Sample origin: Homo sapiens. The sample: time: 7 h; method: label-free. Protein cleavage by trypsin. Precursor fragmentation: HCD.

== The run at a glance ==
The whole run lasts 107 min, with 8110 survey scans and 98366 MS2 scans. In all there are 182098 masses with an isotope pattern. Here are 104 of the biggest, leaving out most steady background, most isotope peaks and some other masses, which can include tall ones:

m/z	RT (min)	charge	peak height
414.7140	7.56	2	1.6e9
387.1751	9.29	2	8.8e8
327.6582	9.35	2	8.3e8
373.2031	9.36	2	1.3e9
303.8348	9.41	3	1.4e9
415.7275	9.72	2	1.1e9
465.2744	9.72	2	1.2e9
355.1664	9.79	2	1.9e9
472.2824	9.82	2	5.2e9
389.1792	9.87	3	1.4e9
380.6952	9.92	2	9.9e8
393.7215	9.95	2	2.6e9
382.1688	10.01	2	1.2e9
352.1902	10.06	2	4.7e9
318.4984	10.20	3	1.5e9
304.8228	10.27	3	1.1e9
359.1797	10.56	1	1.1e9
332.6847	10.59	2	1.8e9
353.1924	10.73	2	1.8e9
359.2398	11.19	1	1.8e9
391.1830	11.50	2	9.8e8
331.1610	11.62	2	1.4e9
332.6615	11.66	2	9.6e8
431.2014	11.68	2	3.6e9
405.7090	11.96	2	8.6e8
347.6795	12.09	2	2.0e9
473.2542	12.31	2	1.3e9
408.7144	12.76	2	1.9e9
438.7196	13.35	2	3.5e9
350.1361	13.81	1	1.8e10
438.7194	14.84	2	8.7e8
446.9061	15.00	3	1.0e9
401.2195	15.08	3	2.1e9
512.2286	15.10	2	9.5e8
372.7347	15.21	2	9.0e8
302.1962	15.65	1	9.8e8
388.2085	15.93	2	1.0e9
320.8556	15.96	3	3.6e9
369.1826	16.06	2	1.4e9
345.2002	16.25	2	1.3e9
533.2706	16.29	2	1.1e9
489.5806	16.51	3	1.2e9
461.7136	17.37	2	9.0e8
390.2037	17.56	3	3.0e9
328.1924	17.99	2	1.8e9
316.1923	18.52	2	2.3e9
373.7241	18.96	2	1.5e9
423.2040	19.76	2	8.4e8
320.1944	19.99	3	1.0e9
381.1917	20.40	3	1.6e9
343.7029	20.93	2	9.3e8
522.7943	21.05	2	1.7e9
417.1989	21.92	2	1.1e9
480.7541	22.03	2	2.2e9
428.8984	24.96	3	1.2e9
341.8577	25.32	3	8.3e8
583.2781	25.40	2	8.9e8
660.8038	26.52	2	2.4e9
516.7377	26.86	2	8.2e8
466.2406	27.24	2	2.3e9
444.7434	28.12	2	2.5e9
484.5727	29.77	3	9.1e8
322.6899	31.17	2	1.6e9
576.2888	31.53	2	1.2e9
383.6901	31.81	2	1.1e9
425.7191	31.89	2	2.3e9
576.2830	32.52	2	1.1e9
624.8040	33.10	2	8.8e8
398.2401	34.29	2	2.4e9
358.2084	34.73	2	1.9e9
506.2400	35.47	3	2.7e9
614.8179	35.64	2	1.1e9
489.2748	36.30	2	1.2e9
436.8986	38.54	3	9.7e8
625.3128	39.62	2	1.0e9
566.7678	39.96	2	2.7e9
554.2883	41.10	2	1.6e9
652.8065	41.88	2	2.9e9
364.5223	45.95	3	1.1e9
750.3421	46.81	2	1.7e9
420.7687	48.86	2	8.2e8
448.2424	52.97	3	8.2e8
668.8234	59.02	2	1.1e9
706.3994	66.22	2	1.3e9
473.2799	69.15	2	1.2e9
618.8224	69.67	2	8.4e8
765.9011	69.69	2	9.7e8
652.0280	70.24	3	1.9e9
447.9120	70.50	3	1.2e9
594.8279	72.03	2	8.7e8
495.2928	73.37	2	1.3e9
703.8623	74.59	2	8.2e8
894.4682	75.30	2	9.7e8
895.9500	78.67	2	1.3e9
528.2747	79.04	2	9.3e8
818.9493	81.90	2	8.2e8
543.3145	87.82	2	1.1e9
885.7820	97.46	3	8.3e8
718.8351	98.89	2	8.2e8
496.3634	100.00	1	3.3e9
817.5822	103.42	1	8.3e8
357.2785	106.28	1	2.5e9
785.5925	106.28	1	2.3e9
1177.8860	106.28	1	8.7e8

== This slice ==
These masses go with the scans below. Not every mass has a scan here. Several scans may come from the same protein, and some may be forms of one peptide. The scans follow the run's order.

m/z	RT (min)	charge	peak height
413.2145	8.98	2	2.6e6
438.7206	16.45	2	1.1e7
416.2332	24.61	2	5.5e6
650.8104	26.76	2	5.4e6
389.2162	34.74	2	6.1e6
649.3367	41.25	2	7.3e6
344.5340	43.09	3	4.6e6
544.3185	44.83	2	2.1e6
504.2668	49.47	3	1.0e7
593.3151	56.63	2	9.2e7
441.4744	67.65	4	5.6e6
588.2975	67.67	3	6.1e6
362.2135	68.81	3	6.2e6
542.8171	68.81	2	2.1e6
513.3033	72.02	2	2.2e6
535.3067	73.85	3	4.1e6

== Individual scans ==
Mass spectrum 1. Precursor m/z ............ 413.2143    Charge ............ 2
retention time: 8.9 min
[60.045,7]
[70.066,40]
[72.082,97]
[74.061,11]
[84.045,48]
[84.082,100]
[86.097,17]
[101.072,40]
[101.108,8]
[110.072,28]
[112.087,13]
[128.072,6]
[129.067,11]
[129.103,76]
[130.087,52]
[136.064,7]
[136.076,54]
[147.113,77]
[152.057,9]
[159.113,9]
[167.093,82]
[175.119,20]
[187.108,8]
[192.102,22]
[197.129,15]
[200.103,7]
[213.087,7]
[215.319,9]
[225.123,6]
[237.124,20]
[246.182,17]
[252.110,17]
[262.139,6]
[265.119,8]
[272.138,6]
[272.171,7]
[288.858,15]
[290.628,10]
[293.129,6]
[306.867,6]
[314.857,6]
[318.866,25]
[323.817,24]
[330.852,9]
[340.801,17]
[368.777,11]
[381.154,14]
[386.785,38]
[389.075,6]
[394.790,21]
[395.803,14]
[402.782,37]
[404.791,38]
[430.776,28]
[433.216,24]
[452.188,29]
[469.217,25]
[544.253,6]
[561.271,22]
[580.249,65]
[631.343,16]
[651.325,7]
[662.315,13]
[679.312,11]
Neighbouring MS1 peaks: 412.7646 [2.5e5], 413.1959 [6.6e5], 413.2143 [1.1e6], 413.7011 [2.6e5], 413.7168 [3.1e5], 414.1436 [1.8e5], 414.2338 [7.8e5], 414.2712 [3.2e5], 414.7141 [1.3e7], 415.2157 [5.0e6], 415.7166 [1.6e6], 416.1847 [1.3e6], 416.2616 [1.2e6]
Annotation: 147.113 -> y1; 246.182 -> y2; 631.343 -> y6; 252.110 -> b2; 381.154 -> b3; 452.188 -> b4; 580.249 -> b5; 290.628 -> b5^2+; 679.312 -> b6; 129.103 -> y1-18; 130.087 -> y1-17; 167.093 -> a1; 651.325 -> a6; 72.082 -> imm V; 84.045 -> imm E-18; 84.082 -> imm K-17; 101.072 -> imm Q; 101.108 -> imm K; 110.072 -> imm H
Best candidate: H[Carbamidomethyl]GEAQVK
Probability correct: 0.75
Also possible: [Carbamidomethyl]-HGEAQVK (0.15)
Source protein: Phosphoglycerate mutase 1 (PGAM1, P18669) (or a close relative)

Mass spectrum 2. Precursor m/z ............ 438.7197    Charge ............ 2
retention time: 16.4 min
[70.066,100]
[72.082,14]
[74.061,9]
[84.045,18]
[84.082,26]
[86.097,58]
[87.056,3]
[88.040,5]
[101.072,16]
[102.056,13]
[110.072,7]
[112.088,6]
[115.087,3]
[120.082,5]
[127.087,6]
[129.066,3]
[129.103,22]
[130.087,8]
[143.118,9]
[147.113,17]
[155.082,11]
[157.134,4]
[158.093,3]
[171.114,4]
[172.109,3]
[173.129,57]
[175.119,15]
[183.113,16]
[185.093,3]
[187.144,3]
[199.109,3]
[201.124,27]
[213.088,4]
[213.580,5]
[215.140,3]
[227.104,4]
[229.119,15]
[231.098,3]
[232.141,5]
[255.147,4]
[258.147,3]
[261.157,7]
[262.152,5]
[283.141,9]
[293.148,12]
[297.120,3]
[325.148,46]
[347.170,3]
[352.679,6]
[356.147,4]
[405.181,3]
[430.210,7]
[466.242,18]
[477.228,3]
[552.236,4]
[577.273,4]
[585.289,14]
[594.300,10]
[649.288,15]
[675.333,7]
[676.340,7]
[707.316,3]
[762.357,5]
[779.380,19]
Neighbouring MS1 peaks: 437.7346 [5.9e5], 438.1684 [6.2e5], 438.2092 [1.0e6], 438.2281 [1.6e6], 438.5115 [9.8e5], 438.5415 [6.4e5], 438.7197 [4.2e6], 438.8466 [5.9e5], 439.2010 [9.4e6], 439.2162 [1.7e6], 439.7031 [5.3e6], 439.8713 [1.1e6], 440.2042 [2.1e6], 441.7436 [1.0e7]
Annotation: 175.119 -> y1; 262.152 -> y2; 466.242 -> y4; 594.300 -> y5; 779.380 -> y7; 155.082 -> b2; 283.141 -> b3; 158.093 -> y1-17; 577.273 -> y5-17; 352.679 -> y6-18^2+; 762.357 -> y7-17; 127.087 -> a2; 255.147 -> a3; 430.210 -> p-17^2+; 70.066 -> imm P; 84.045 -> imm Q-17; 101.072 -> imm Q; 112.088 -> imm R-17; 120.082 -> imm F
Best candidate: PGQQGFSR
Probability correct: 0.99
Also possible: none found
Source protein: Ena/VASP-like protein (EVL, Q9UI08)

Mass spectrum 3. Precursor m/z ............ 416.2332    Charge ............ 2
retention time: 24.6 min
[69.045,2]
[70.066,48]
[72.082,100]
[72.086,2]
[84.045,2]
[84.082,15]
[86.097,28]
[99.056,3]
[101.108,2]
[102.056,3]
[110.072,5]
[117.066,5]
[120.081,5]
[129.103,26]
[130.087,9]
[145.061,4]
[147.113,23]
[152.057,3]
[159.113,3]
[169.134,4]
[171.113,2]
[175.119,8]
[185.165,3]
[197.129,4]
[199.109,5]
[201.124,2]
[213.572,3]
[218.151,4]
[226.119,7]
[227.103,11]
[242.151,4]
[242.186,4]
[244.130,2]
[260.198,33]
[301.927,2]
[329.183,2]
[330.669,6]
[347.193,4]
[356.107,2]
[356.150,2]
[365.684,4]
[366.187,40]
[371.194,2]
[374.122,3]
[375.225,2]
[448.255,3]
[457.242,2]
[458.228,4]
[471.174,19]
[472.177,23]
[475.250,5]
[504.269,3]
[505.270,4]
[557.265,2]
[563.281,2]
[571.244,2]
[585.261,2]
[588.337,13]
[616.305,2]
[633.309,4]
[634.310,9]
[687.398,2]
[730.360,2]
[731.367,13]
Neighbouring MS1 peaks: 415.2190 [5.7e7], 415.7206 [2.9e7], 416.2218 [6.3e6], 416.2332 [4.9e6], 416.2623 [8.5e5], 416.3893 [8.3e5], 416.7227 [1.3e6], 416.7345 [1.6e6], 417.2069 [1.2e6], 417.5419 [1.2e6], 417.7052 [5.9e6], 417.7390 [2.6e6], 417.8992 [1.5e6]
Annotation: 147.113 -> y1; 218.151 -> y2; 347.193 -> y3; 475.250 -> y4; 588.337 -> y5; 687.398 -> y6; 145.061 -> b2; 244.130 -> b3; 129.103 -> y1-18; 130.087 -> y1-17; 201.124 -> y2-17; 329.183 -> y3-18; 457.242 -> y4-18; 458.228 -> y4-17; 226.119 -> b3-18; 117.066 -> a2; 371.194 -> internal-LQE; 72.082 -> imm V; 84.045 -> imm E-18; 84.082 -> imm K-17; 86.097 -> imm L/I; 101.108 -> imm K; 102.056 -> imm E
Best candidate: GSVLQEAK
Probability correct: 0.99
Also possible: none found
Source protein: Isoform 1 of Scavenger receptor class B member 1 (SCARB1, Q8WTV0-2) (or a close relative)
Probably mixed in: VPEEDLK [z=2] - 197.129 -> b2; 260.198 -> y2; 375.225 -> y3; 504.269 -> y4; 633.309 -> y5; 730.360 -> y6

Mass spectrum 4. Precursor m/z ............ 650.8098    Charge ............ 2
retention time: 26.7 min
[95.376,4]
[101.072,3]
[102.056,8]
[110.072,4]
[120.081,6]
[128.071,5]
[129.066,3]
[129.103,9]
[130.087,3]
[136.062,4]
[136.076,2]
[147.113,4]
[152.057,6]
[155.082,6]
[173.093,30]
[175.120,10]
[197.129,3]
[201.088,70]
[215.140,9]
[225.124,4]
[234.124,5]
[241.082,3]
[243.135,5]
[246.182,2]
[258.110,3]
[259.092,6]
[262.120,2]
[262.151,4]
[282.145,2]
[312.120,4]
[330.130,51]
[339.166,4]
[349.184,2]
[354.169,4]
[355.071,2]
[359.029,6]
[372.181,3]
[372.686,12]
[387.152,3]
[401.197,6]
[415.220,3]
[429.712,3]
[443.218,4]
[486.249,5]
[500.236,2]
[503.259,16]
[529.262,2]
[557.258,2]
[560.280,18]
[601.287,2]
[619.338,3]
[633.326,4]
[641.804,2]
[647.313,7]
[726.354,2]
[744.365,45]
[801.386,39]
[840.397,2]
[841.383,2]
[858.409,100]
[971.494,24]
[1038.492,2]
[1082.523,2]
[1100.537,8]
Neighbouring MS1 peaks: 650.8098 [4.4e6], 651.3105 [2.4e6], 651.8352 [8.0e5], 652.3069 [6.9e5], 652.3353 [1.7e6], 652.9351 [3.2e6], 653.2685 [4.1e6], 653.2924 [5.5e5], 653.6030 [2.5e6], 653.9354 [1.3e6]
Annotation: 175.120 -> y1; 262.151 -> y2; 349.184 -> y3; 503.259 -> y5; 560.280 -> y6; 647.313 -> y7; 744.365 -> y8; 372.686 -> y8^2+; 801.386 -> y9; 401.197 -> y9^2+; 858.409 -> y10; 429.712 -> y10^2+; 971.494 -> y11; 486.249 -> y11^2+; 1100.537 -> y12; 201.088 -> b2; 330.130 -> b3; 443.218 -> b4; 500.236 -> b5; 557.258 -> b6; 726.354 -> y8-18; 840.397 -> y10-18; 841.383 -> y10-17; 1082.523 -> y12-18; 312.120 -> b3-18; 173.093 -> a2; 415.220 -> a4; 529.262 -> a6; 641.804 -> p-18^2+; 155.082 -> internal-GP; 215.140 -> internal-EL-28; 225.124 -> internal-EL-18; 241.082 -> internal-EE-18; 243.135 -> internal-EL; 259.092 -> internal-EE; 339.166 -> internal-PSGP; 354.169 -> internal-EEL-18; 372.181 -> internal-EEL; 102.056 -> imm E
Best candidate: AEELGGPSGPGSSR
Probability correct: 0.99
Also possible: none found
Source protein: Ankyrin repeat domain-containing protein SOWAHD (SOWAHD, A6NJG2)

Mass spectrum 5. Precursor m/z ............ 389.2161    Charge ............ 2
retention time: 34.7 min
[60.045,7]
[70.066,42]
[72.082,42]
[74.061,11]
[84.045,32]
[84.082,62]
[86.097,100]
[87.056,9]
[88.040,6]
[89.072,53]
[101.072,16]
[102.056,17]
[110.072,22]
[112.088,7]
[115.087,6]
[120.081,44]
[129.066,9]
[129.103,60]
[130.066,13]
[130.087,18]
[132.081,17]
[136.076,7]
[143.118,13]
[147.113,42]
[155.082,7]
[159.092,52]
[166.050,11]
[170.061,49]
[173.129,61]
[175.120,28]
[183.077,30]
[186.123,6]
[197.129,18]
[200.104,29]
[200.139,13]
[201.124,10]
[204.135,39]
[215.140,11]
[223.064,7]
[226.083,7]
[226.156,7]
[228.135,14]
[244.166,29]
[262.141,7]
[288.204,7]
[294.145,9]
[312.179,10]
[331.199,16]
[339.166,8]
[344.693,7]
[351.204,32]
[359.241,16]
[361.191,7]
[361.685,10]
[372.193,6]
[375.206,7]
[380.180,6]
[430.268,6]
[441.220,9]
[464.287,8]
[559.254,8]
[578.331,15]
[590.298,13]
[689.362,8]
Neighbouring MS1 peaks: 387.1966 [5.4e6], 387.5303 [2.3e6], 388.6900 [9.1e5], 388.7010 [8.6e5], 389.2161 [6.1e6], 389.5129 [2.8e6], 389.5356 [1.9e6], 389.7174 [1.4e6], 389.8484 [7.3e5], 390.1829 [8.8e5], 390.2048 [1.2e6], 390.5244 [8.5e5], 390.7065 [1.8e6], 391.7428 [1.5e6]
Annotation: 147.113 -> y1; 204.135 -> y2; 351.204 -> y3; 464.287 -> y4; 578.331 -> y5; 200.104 -> b2; 129.103 -> y1-18; 130.087 -> y1-17; 186.123 -> y2-18; 689.362 -> y6-17; 183.077 -> b2-17; 375.206 -> internal-NLF; 84.045 -> imm Q-17; 84.082 -> imm K-17; 86.097 -> imm L/I; 87.056 -> imm N; 101.072 -> imm Q; 120.081 -> imm F
Best candidate: AQNLFGK
Probability correct: 0.99
Also possible: none found
Source protein: GRAM domain-containing protein 4 (GRAMD4, Q6IC98)

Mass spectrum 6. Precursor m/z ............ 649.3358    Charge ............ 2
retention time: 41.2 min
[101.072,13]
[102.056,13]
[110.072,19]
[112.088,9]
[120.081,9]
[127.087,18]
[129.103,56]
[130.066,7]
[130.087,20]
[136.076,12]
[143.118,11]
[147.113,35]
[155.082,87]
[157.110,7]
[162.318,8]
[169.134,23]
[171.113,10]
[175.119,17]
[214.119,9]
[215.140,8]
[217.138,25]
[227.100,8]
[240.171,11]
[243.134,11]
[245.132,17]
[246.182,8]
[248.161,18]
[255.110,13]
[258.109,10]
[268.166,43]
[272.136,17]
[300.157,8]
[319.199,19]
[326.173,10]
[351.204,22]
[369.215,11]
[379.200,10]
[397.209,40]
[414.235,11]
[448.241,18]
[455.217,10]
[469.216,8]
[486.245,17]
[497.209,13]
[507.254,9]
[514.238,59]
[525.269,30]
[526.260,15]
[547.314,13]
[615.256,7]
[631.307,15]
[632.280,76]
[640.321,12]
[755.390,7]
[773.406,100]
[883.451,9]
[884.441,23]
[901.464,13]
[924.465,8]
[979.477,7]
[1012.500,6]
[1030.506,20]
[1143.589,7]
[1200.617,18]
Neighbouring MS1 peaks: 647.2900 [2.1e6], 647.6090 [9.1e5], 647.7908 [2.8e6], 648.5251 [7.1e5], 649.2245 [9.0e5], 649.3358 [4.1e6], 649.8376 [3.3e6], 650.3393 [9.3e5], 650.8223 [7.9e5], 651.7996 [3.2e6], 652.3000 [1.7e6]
Annotation: 147.113 -> y1; 248.161 -> y2; 319.199 -> y3; 448.241 -> y4; 547.314 -> y5; 773.406 -> y7; 901.464 -> y8; 1030.506 -> y9; 1143.589 -> y10; 1200.617 -> y11; 155.082 -> b2; 268.166 -> b3; 397.209 -> b4; 525.269 -> b5; 979.477 -> b9; 129.103 -> y1-18; 130.087 -> y1-17; 755.390 -> y7-18; 883.451 -> y8-18; 884.441 -> y8-17; 1012.500 -> y9-18; 379.200 -> b4-18; 507.254 -> b5-18; 127.087 -> a2; 240.171 -> a3; 369.215 -> a4; 143.118 -> internal-GL-28; 171.113 -> internal-GL; 215.140 -> internal-LE-28; 243.134 -> internal-LE; 258.109 -> internal-EQ; 300.157 -> internal-GLE; 326.173 -> internal-PEV; 455.217 -> internal-PEVE; 101.072 -> imm Q; 102.056 -> imm E
Best candidate: PGLEQPEVEATK
Probability correct: 0.99
Also possible: none found
Source protein: Mevalonate kinase (MVK, Q03426)

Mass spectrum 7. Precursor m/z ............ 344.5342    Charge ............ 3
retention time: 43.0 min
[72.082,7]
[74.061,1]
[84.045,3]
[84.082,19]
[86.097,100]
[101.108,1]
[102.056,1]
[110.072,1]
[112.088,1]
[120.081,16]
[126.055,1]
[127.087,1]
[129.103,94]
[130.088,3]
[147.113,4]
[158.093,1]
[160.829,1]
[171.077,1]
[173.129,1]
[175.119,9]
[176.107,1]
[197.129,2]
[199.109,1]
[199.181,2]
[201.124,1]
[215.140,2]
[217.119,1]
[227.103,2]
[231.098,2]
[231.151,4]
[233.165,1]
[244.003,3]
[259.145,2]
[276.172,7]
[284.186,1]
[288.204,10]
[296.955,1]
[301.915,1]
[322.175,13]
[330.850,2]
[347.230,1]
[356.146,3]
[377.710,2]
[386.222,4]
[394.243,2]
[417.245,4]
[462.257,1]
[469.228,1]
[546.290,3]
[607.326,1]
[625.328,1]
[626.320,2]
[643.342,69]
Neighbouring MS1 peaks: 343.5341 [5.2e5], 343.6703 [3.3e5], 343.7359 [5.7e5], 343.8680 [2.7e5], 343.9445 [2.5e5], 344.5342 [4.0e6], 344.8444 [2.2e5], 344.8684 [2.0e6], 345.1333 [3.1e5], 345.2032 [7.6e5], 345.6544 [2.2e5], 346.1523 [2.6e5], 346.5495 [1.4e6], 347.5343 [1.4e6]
Annotation: 175.119 -> y1; 288.204 -> y2; 417.245 -> y3; 546.290 -> y4; 643.342 -> y5; 322.175 -> y5^2+; 386.222 -> y6^2+; 158.093 -> y1-17; 625.328 -> y5-18; 626.320 -> y5-17; 377.710 -> y6-17^2+; 233.165 -> a2; 199.109 -> internal-PE-28; 227.103 -> internal-PE; 276.172 -> internal-FK; 356.146 -> internal-PEE; 469.228 -> internal-PEEL; 84.045 -> imm E-18; 84.082 -> imm K-17; 86.097 -> imm L/I; 101.108 -> imm K; 102.056 -> imm E; 112.088 -> imm R-17; 120.081 -> imm F
Best candidate: IFKPEELR
Probability correct: 0.99
Also possible: none found
Source protein: Histone acetyltransferase p300 (EP300, Q09472) (or a close relative)

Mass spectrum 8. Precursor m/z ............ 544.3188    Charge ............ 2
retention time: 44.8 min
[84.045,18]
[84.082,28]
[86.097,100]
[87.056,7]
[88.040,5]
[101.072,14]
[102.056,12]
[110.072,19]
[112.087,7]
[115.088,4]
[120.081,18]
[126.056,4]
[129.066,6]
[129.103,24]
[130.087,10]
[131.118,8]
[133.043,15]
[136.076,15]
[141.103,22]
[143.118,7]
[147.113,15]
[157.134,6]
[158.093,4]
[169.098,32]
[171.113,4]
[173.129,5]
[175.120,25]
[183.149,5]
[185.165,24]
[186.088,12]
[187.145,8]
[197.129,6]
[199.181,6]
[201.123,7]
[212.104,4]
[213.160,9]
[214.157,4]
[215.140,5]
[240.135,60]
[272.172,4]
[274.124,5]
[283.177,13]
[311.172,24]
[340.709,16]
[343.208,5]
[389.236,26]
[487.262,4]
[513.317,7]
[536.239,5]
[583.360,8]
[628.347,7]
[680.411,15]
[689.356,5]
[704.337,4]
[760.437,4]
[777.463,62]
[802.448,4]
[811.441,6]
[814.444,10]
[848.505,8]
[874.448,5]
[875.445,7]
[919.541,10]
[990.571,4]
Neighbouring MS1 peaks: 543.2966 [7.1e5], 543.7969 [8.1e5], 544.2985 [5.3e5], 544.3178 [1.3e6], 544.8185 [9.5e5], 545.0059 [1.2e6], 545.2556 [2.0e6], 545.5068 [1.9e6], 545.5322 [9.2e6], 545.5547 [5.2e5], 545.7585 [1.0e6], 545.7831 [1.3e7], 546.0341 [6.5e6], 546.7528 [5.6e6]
Annotation: 175.120 -> y1; 583.360 -> y5; 680.411 -> y6; 340.709 -> y6^2+; 777.463 -> y7; 389.236 -> y7^2+; 848.505 -> y8; 919.541 -> y9; 990.571 -> y10; 169.098 -> b2; 240.135 -> b3; 311.172 -> b4; 158.093 -> y1-17; 283.177 -> y5-18^2+; 760.437 -> y7-17; 141.103 -> a2; 86.097 -> imm L/I; 112.087 -> imm R-17
Best candidate: PAAAPPPTPLR
Probability correct: 0.99
Also possible: none found
Source protein: Transcription factor JunD (JUND, P17535)

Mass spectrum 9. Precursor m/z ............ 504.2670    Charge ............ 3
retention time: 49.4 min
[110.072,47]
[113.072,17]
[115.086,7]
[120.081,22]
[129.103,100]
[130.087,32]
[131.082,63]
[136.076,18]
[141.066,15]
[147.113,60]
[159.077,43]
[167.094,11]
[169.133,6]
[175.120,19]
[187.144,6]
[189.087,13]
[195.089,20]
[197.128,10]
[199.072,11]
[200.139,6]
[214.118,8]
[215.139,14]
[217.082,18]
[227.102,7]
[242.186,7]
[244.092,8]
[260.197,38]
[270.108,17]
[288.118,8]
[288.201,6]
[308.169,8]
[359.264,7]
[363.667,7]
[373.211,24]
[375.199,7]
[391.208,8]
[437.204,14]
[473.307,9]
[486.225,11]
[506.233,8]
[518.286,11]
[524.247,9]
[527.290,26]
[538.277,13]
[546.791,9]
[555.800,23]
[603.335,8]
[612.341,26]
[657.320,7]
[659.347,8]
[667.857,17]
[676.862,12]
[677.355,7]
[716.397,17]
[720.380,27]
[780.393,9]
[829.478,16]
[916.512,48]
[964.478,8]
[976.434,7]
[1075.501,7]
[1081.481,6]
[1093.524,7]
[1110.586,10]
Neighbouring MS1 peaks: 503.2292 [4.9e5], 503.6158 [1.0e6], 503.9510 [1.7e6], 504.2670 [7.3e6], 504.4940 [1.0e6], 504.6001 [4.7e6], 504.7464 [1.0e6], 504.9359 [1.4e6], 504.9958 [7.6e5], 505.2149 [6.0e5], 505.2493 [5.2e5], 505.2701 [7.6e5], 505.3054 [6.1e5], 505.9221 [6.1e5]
Annotation: 147.113 -> y1; 260.197 -> y2; 359.264 -> y3; 473.307 -> y4; 716.397 -> y6; 829.478 -> y7; 916.512 -> y8; 527.290 -> y9^2+; 1110.586 -> y10; 555.800 -> y10^2+; 612.341 -> y11^2+; 676.862 -> y12^2+; 720.380 -> y13^2+; 159.077 -> b2; 288.118 -> b3; 129.103 -> y1-18; 130.087 -> y1-17; 242.186 -> y2-18; 518.286 -> y9-18^2+; 546.791 -> y10-18^2+; 603.335 -> y11-18^2+; 667.857 -> y12-18^2+; 141.066 -> b2-18; 270.108 -> b3-18; 131.082 -> a2; 167.094 -> internal-GH-28; 189.087 -> internal-SE-28; 195.089 -> internal-GH; 199.072 -> internal-SE-18; 214.118 -> internal-NV; 217.082 -> internal-SE; 244.092 -> internal-NE; 110.072 -> imm H
Best candidate: ASELGHSLNENVLK
Probability correct: 0.99
Also possible: none found
Source protein: ADP-ribosylation factor GTPase-activating protein 1 (ARFGAP1, Q8N6T3)

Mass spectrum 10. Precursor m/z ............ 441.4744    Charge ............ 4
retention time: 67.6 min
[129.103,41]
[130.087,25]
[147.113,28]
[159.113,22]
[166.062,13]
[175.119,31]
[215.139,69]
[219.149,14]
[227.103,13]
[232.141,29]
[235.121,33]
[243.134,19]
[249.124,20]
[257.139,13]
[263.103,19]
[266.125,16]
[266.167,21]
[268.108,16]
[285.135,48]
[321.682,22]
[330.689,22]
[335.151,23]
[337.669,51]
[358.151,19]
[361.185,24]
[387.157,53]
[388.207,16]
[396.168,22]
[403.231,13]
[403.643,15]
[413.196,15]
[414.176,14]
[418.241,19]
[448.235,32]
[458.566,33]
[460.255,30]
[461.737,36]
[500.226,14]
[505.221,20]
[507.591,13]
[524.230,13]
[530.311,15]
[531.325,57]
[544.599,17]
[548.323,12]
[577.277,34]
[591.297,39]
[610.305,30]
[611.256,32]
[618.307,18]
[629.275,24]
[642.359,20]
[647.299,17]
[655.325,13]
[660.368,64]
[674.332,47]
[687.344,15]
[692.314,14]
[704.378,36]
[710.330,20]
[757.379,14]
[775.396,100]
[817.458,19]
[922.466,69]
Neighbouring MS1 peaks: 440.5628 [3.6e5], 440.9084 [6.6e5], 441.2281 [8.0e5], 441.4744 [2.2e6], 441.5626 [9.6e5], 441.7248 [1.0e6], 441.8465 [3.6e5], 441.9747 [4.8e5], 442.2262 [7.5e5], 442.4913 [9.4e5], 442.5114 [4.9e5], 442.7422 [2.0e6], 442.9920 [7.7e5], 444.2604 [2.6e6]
Annotation: 147.113 -> y1; 418.241 -> y3; 531.325 -> y4; 266.167 -> y4^2+; 660.368 -> y5; 330.689 -> y5^2+; 775.396 -> y6; 922.466 -> y7; 461.737 -> y7^2+; 687.344 -> y11^2+; 458.566 -> y11^3+; 507.591 -> y12^3+; 243.134 -> b2; 655.325 -> b5; 129.103 -> y1-18; 130.087 -> y1-17; 642.359 -> y5-18; 321.682 -> y5-18^2+; 757.379 -> y6-18; 610.305 -> y10-17^2+; 215.139 -> a2; 257.139 -> internal-FH-28; 263.103 -> internal-FD; 266.125 -> internal-HQ; 285.135 -> internal-FH; 396.168 -> internal-EFH-18; 413.196 -> internal-FHQ; 414.176 -> internal-EFH; 500.226 -> internal-FHQS
Best candidate: LEFHQSVFDELRDK
Probability correct: 0.99
Also possible: none found
Source protein: Negative elongation factor B (NELFB, Q8WX92)
Probably mixed in: FGYHIIMVEGR [z=3] - 175.119 -> y1; 232.141 -> y2; 361.185 -> y3; 460.255 -> y4; 505.221 -> b4; 591.297 -> y5; 618.307 -> b5; 704.378 -> y6; 817.458 -> y7

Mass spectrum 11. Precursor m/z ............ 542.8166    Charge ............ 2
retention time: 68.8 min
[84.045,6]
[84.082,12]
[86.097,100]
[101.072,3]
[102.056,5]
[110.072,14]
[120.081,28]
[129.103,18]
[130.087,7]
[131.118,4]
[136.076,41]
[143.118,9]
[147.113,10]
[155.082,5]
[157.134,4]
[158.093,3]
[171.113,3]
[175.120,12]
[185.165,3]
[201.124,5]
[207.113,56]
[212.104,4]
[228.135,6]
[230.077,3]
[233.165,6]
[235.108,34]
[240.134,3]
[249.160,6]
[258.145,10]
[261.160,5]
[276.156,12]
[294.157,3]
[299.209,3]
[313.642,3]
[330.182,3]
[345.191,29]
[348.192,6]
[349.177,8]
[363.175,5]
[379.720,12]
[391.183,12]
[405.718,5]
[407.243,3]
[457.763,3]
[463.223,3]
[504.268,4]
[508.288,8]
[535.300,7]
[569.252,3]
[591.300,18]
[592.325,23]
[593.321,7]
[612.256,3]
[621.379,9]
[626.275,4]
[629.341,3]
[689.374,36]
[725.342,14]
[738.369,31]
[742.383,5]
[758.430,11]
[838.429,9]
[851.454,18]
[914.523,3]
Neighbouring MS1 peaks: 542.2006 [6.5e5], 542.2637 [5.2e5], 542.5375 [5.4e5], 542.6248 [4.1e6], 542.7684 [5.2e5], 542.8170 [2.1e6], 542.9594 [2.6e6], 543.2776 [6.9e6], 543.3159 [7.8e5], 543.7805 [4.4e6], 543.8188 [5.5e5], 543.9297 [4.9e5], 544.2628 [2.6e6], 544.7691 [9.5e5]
Annotation: 175.120 -> y1; 508.288 -> y4; 621.379 -> y5; 758.430 -> y6; 379.720 -> y6^2+; 914.523 -> y8; 457.763 -> y8^2+; 171.113 -> b2; 228.135 -> b3; 158.093 -> y1-17; 143.118 -> a2; 294.157 -> internal-GVH; 330.182 -> internal-LSF-18; 348.192 -> internal-LSF; 407.243 -> internal-LGVH; 86.097 -> imm L/I; 110.072 -> imm H; 120.081 -> imm F
Best candidate: GLGVHLSFVR
Probability correct: 0.99
Also possible: none found
Source protein: ADP-ribosylation factor GTPase-activating protein 1 (ARFGAP1, Q8N6T3)
Probably mixed in: LC[Carbamidomethyl]SAHGVLVPGGFGVR [z=3] - 535.300 -> y5; 569.252 -> b5; 592.325 -> y6; 626.275 -> b6; 689.374 -> y7; 725.342 -> b7; 838.429 -> b8

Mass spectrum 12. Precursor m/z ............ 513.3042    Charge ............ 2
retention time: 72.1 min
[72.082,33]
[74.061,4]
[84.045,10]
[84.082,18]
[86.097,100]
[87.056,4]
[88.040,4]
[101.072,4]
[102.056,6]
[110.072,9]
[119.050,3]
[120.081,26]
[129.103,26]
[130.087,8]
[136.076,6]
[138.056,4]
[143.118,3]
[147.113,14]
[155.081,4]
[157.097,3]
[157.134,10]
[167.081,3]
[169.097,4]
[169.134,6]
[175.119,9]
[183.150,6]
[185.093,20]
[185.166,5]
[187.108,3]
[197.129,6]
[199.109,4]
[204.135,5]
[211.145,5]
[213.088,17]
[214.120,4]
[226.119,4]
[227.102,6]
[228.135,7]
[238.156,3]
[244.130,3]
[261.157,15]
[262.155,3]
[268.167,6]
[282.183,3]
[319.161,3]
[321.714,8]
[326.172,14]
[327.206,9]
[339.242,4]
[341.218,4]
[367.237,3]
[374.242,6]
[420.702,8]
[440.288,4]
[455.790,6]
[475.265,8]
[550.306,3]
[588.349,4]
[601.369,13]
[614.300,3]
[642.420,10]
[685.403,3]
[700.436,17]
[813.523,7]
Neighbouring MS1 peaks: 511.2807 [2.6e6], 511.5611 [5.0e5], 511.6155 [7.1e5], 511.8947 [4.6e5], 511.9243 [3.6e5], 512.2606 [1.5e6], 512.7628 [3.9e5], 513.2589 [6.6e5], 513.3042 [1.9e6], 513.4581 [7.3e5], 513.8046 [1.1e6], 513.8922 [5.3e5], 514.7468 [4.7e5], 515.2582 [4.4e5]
Annotation: 147.113 -> y1; 261.157 -> y2; 374.242 -> y3; 601.369 -> y5; 700.436 -> y6; 813.523 -> y7; 455.790 -> y8^2+; 213.088 -> b2; 326.172 -> b3; 129.103 -> y1-18; 130.087 -> y1-17; 244.130 -> y2-17; 88.040 -> a1; 185.093 -> a2; 183.150 -> internal-PL-28; 211.145 -> internal-PL; 214.120 -> internal-VN; 228.135 -> internal-NL; 327.206 -> internal-LVN; 341.218 -> internal-NLI; 440.288 -> internal-LVNL; 72.082 -> imm V; 84.082 -> imm K-17; 86.097 -> imm L/I; 87.056 -> imm N
Best candidate: DPLVNLINK
Probability correct: 0.99
Also possible: none found
Source protein: Isoform 1 of Scavenger receptor class B member 1 (SCARB1, Q8WTV0-2) (or a close relative)

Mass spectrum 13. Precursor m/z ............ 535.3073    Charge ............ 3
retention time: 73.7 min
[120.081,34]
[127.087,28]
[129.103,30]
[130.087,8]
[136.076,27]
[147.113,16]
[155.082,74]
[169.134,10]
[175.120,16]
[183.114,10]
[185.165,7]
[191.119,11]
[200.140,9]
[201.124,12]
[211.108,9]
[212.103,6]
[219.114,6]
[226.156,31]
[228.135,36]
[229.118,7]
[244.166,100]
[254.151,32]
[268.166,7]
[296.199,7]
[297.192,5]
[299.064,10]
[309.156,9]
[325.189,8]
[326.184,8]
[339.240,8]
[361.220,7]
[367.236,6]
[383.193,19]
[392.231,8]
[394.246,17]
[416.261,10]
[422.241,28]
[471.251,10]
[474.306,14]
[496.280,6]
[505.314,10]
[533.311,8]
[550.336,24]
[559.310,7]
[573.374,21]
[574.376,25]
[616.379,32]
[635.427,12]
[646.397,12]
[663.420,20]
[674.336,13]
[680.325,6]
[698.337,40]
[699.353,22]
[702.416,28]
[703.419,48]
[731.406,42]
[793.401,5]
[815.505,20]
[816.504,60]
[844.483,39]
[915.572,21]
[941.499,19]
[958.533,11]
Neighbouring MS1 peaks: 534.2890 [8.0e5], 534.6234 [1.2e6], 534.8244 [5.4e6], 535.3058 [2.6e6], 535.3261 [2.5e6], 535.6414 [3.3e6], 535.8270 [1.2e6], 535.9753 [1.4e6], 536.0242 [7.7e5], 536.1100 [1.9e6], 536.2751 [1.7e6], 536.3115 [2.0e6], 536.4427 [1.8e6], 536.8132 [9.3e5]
Annotation: 147.113 -> y1; 244.166 -> y2; 559.310 -> y5; 674.336 -> y6; 941.499 -> y9; 471.251 -> y9^2+; 339.240 -> b3; 550.336 -> b6; 663.420 -> b7; 129.103 -> y1-18; 130.087 -> y1-17; 226.156 -> y2-18; 533.311 -> b6-17; 646.397 -> b7-17; 635.427 -> a7
Best candidate: KLPPGGIPGIDLSDPK
Probability correct: 0.65
Also possible: KLPPGGLPGIDLSDPK (0.25)
Source protein: Transcriptional repressor protein YY1 (YY1, P25490) (or a close relative)
Probably mixed in: GPVLEVIVSR [z=2] - 155.082 -> b2; 175.120 -> y1; 254.151 -> b3; 361.220 -> y3; 367.236 -> b4; 474.306 -> y4; 496.280 -> b5; 573.374 -> y5; 702.416 -> y6; 815.505 -> y7

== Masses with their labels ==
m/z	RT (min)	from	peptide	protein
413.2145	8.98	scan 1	H[Carbamidomethyl]GEAQVK (site uncertain)	PGAM1 (or a close relative)
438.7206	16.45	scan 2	PGQQGFSR	EVL
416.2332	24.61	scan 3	GSVLQEAK	SCARB1 (or a close relative)
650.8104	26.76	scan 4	AEELGGPSGPGSSR	SOWAHD
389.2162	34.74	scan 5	AQNLFGK	GRAMD4
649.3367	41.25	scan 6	PGLEQPEVEATK	MVK
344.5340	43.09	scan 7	IFKPEELR	EP300 (or a close relative)
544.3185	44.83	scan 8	PAAAPPPTPLR	JUND
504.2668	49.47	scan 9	ASELGHSLNENVLK	ARFGAP1
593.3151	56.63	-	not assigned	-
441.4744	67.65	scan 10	LEFHQSVFDELRDK	NELFB
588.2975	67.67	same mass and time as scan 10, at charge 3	LEFHQSVFDELRDK	NELFB
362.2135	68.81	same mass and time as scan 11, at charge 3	GLGVHLSFVR	ARFGAP1
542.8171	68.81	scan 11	GLGVHLSFVR	ARFGAP1
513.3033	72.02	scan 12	DPLVNLINK	SCARB1 (or a close relative)
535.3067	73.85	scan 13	KLPPGGIPGIDLSDPK (I or L uncertain)	YY1 (or a close relative)

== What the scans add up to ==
- Scans 3 and 12: 2 peptides of Isoform 1 of Scavenger receptor class B member 1 (SCARB1, Q8WTV0-2). These scans cover residues 185-193 and 501-508 of its 509 residues. Each could also come from a close relative.
- Scans 9 and 11: 2 peptides of ADP-ribosylation factor GTPase-activating protein 1 (ARFGAP1, Q8N6T3). These scans cover residues 51-60 and 240-253 of its 406 residues.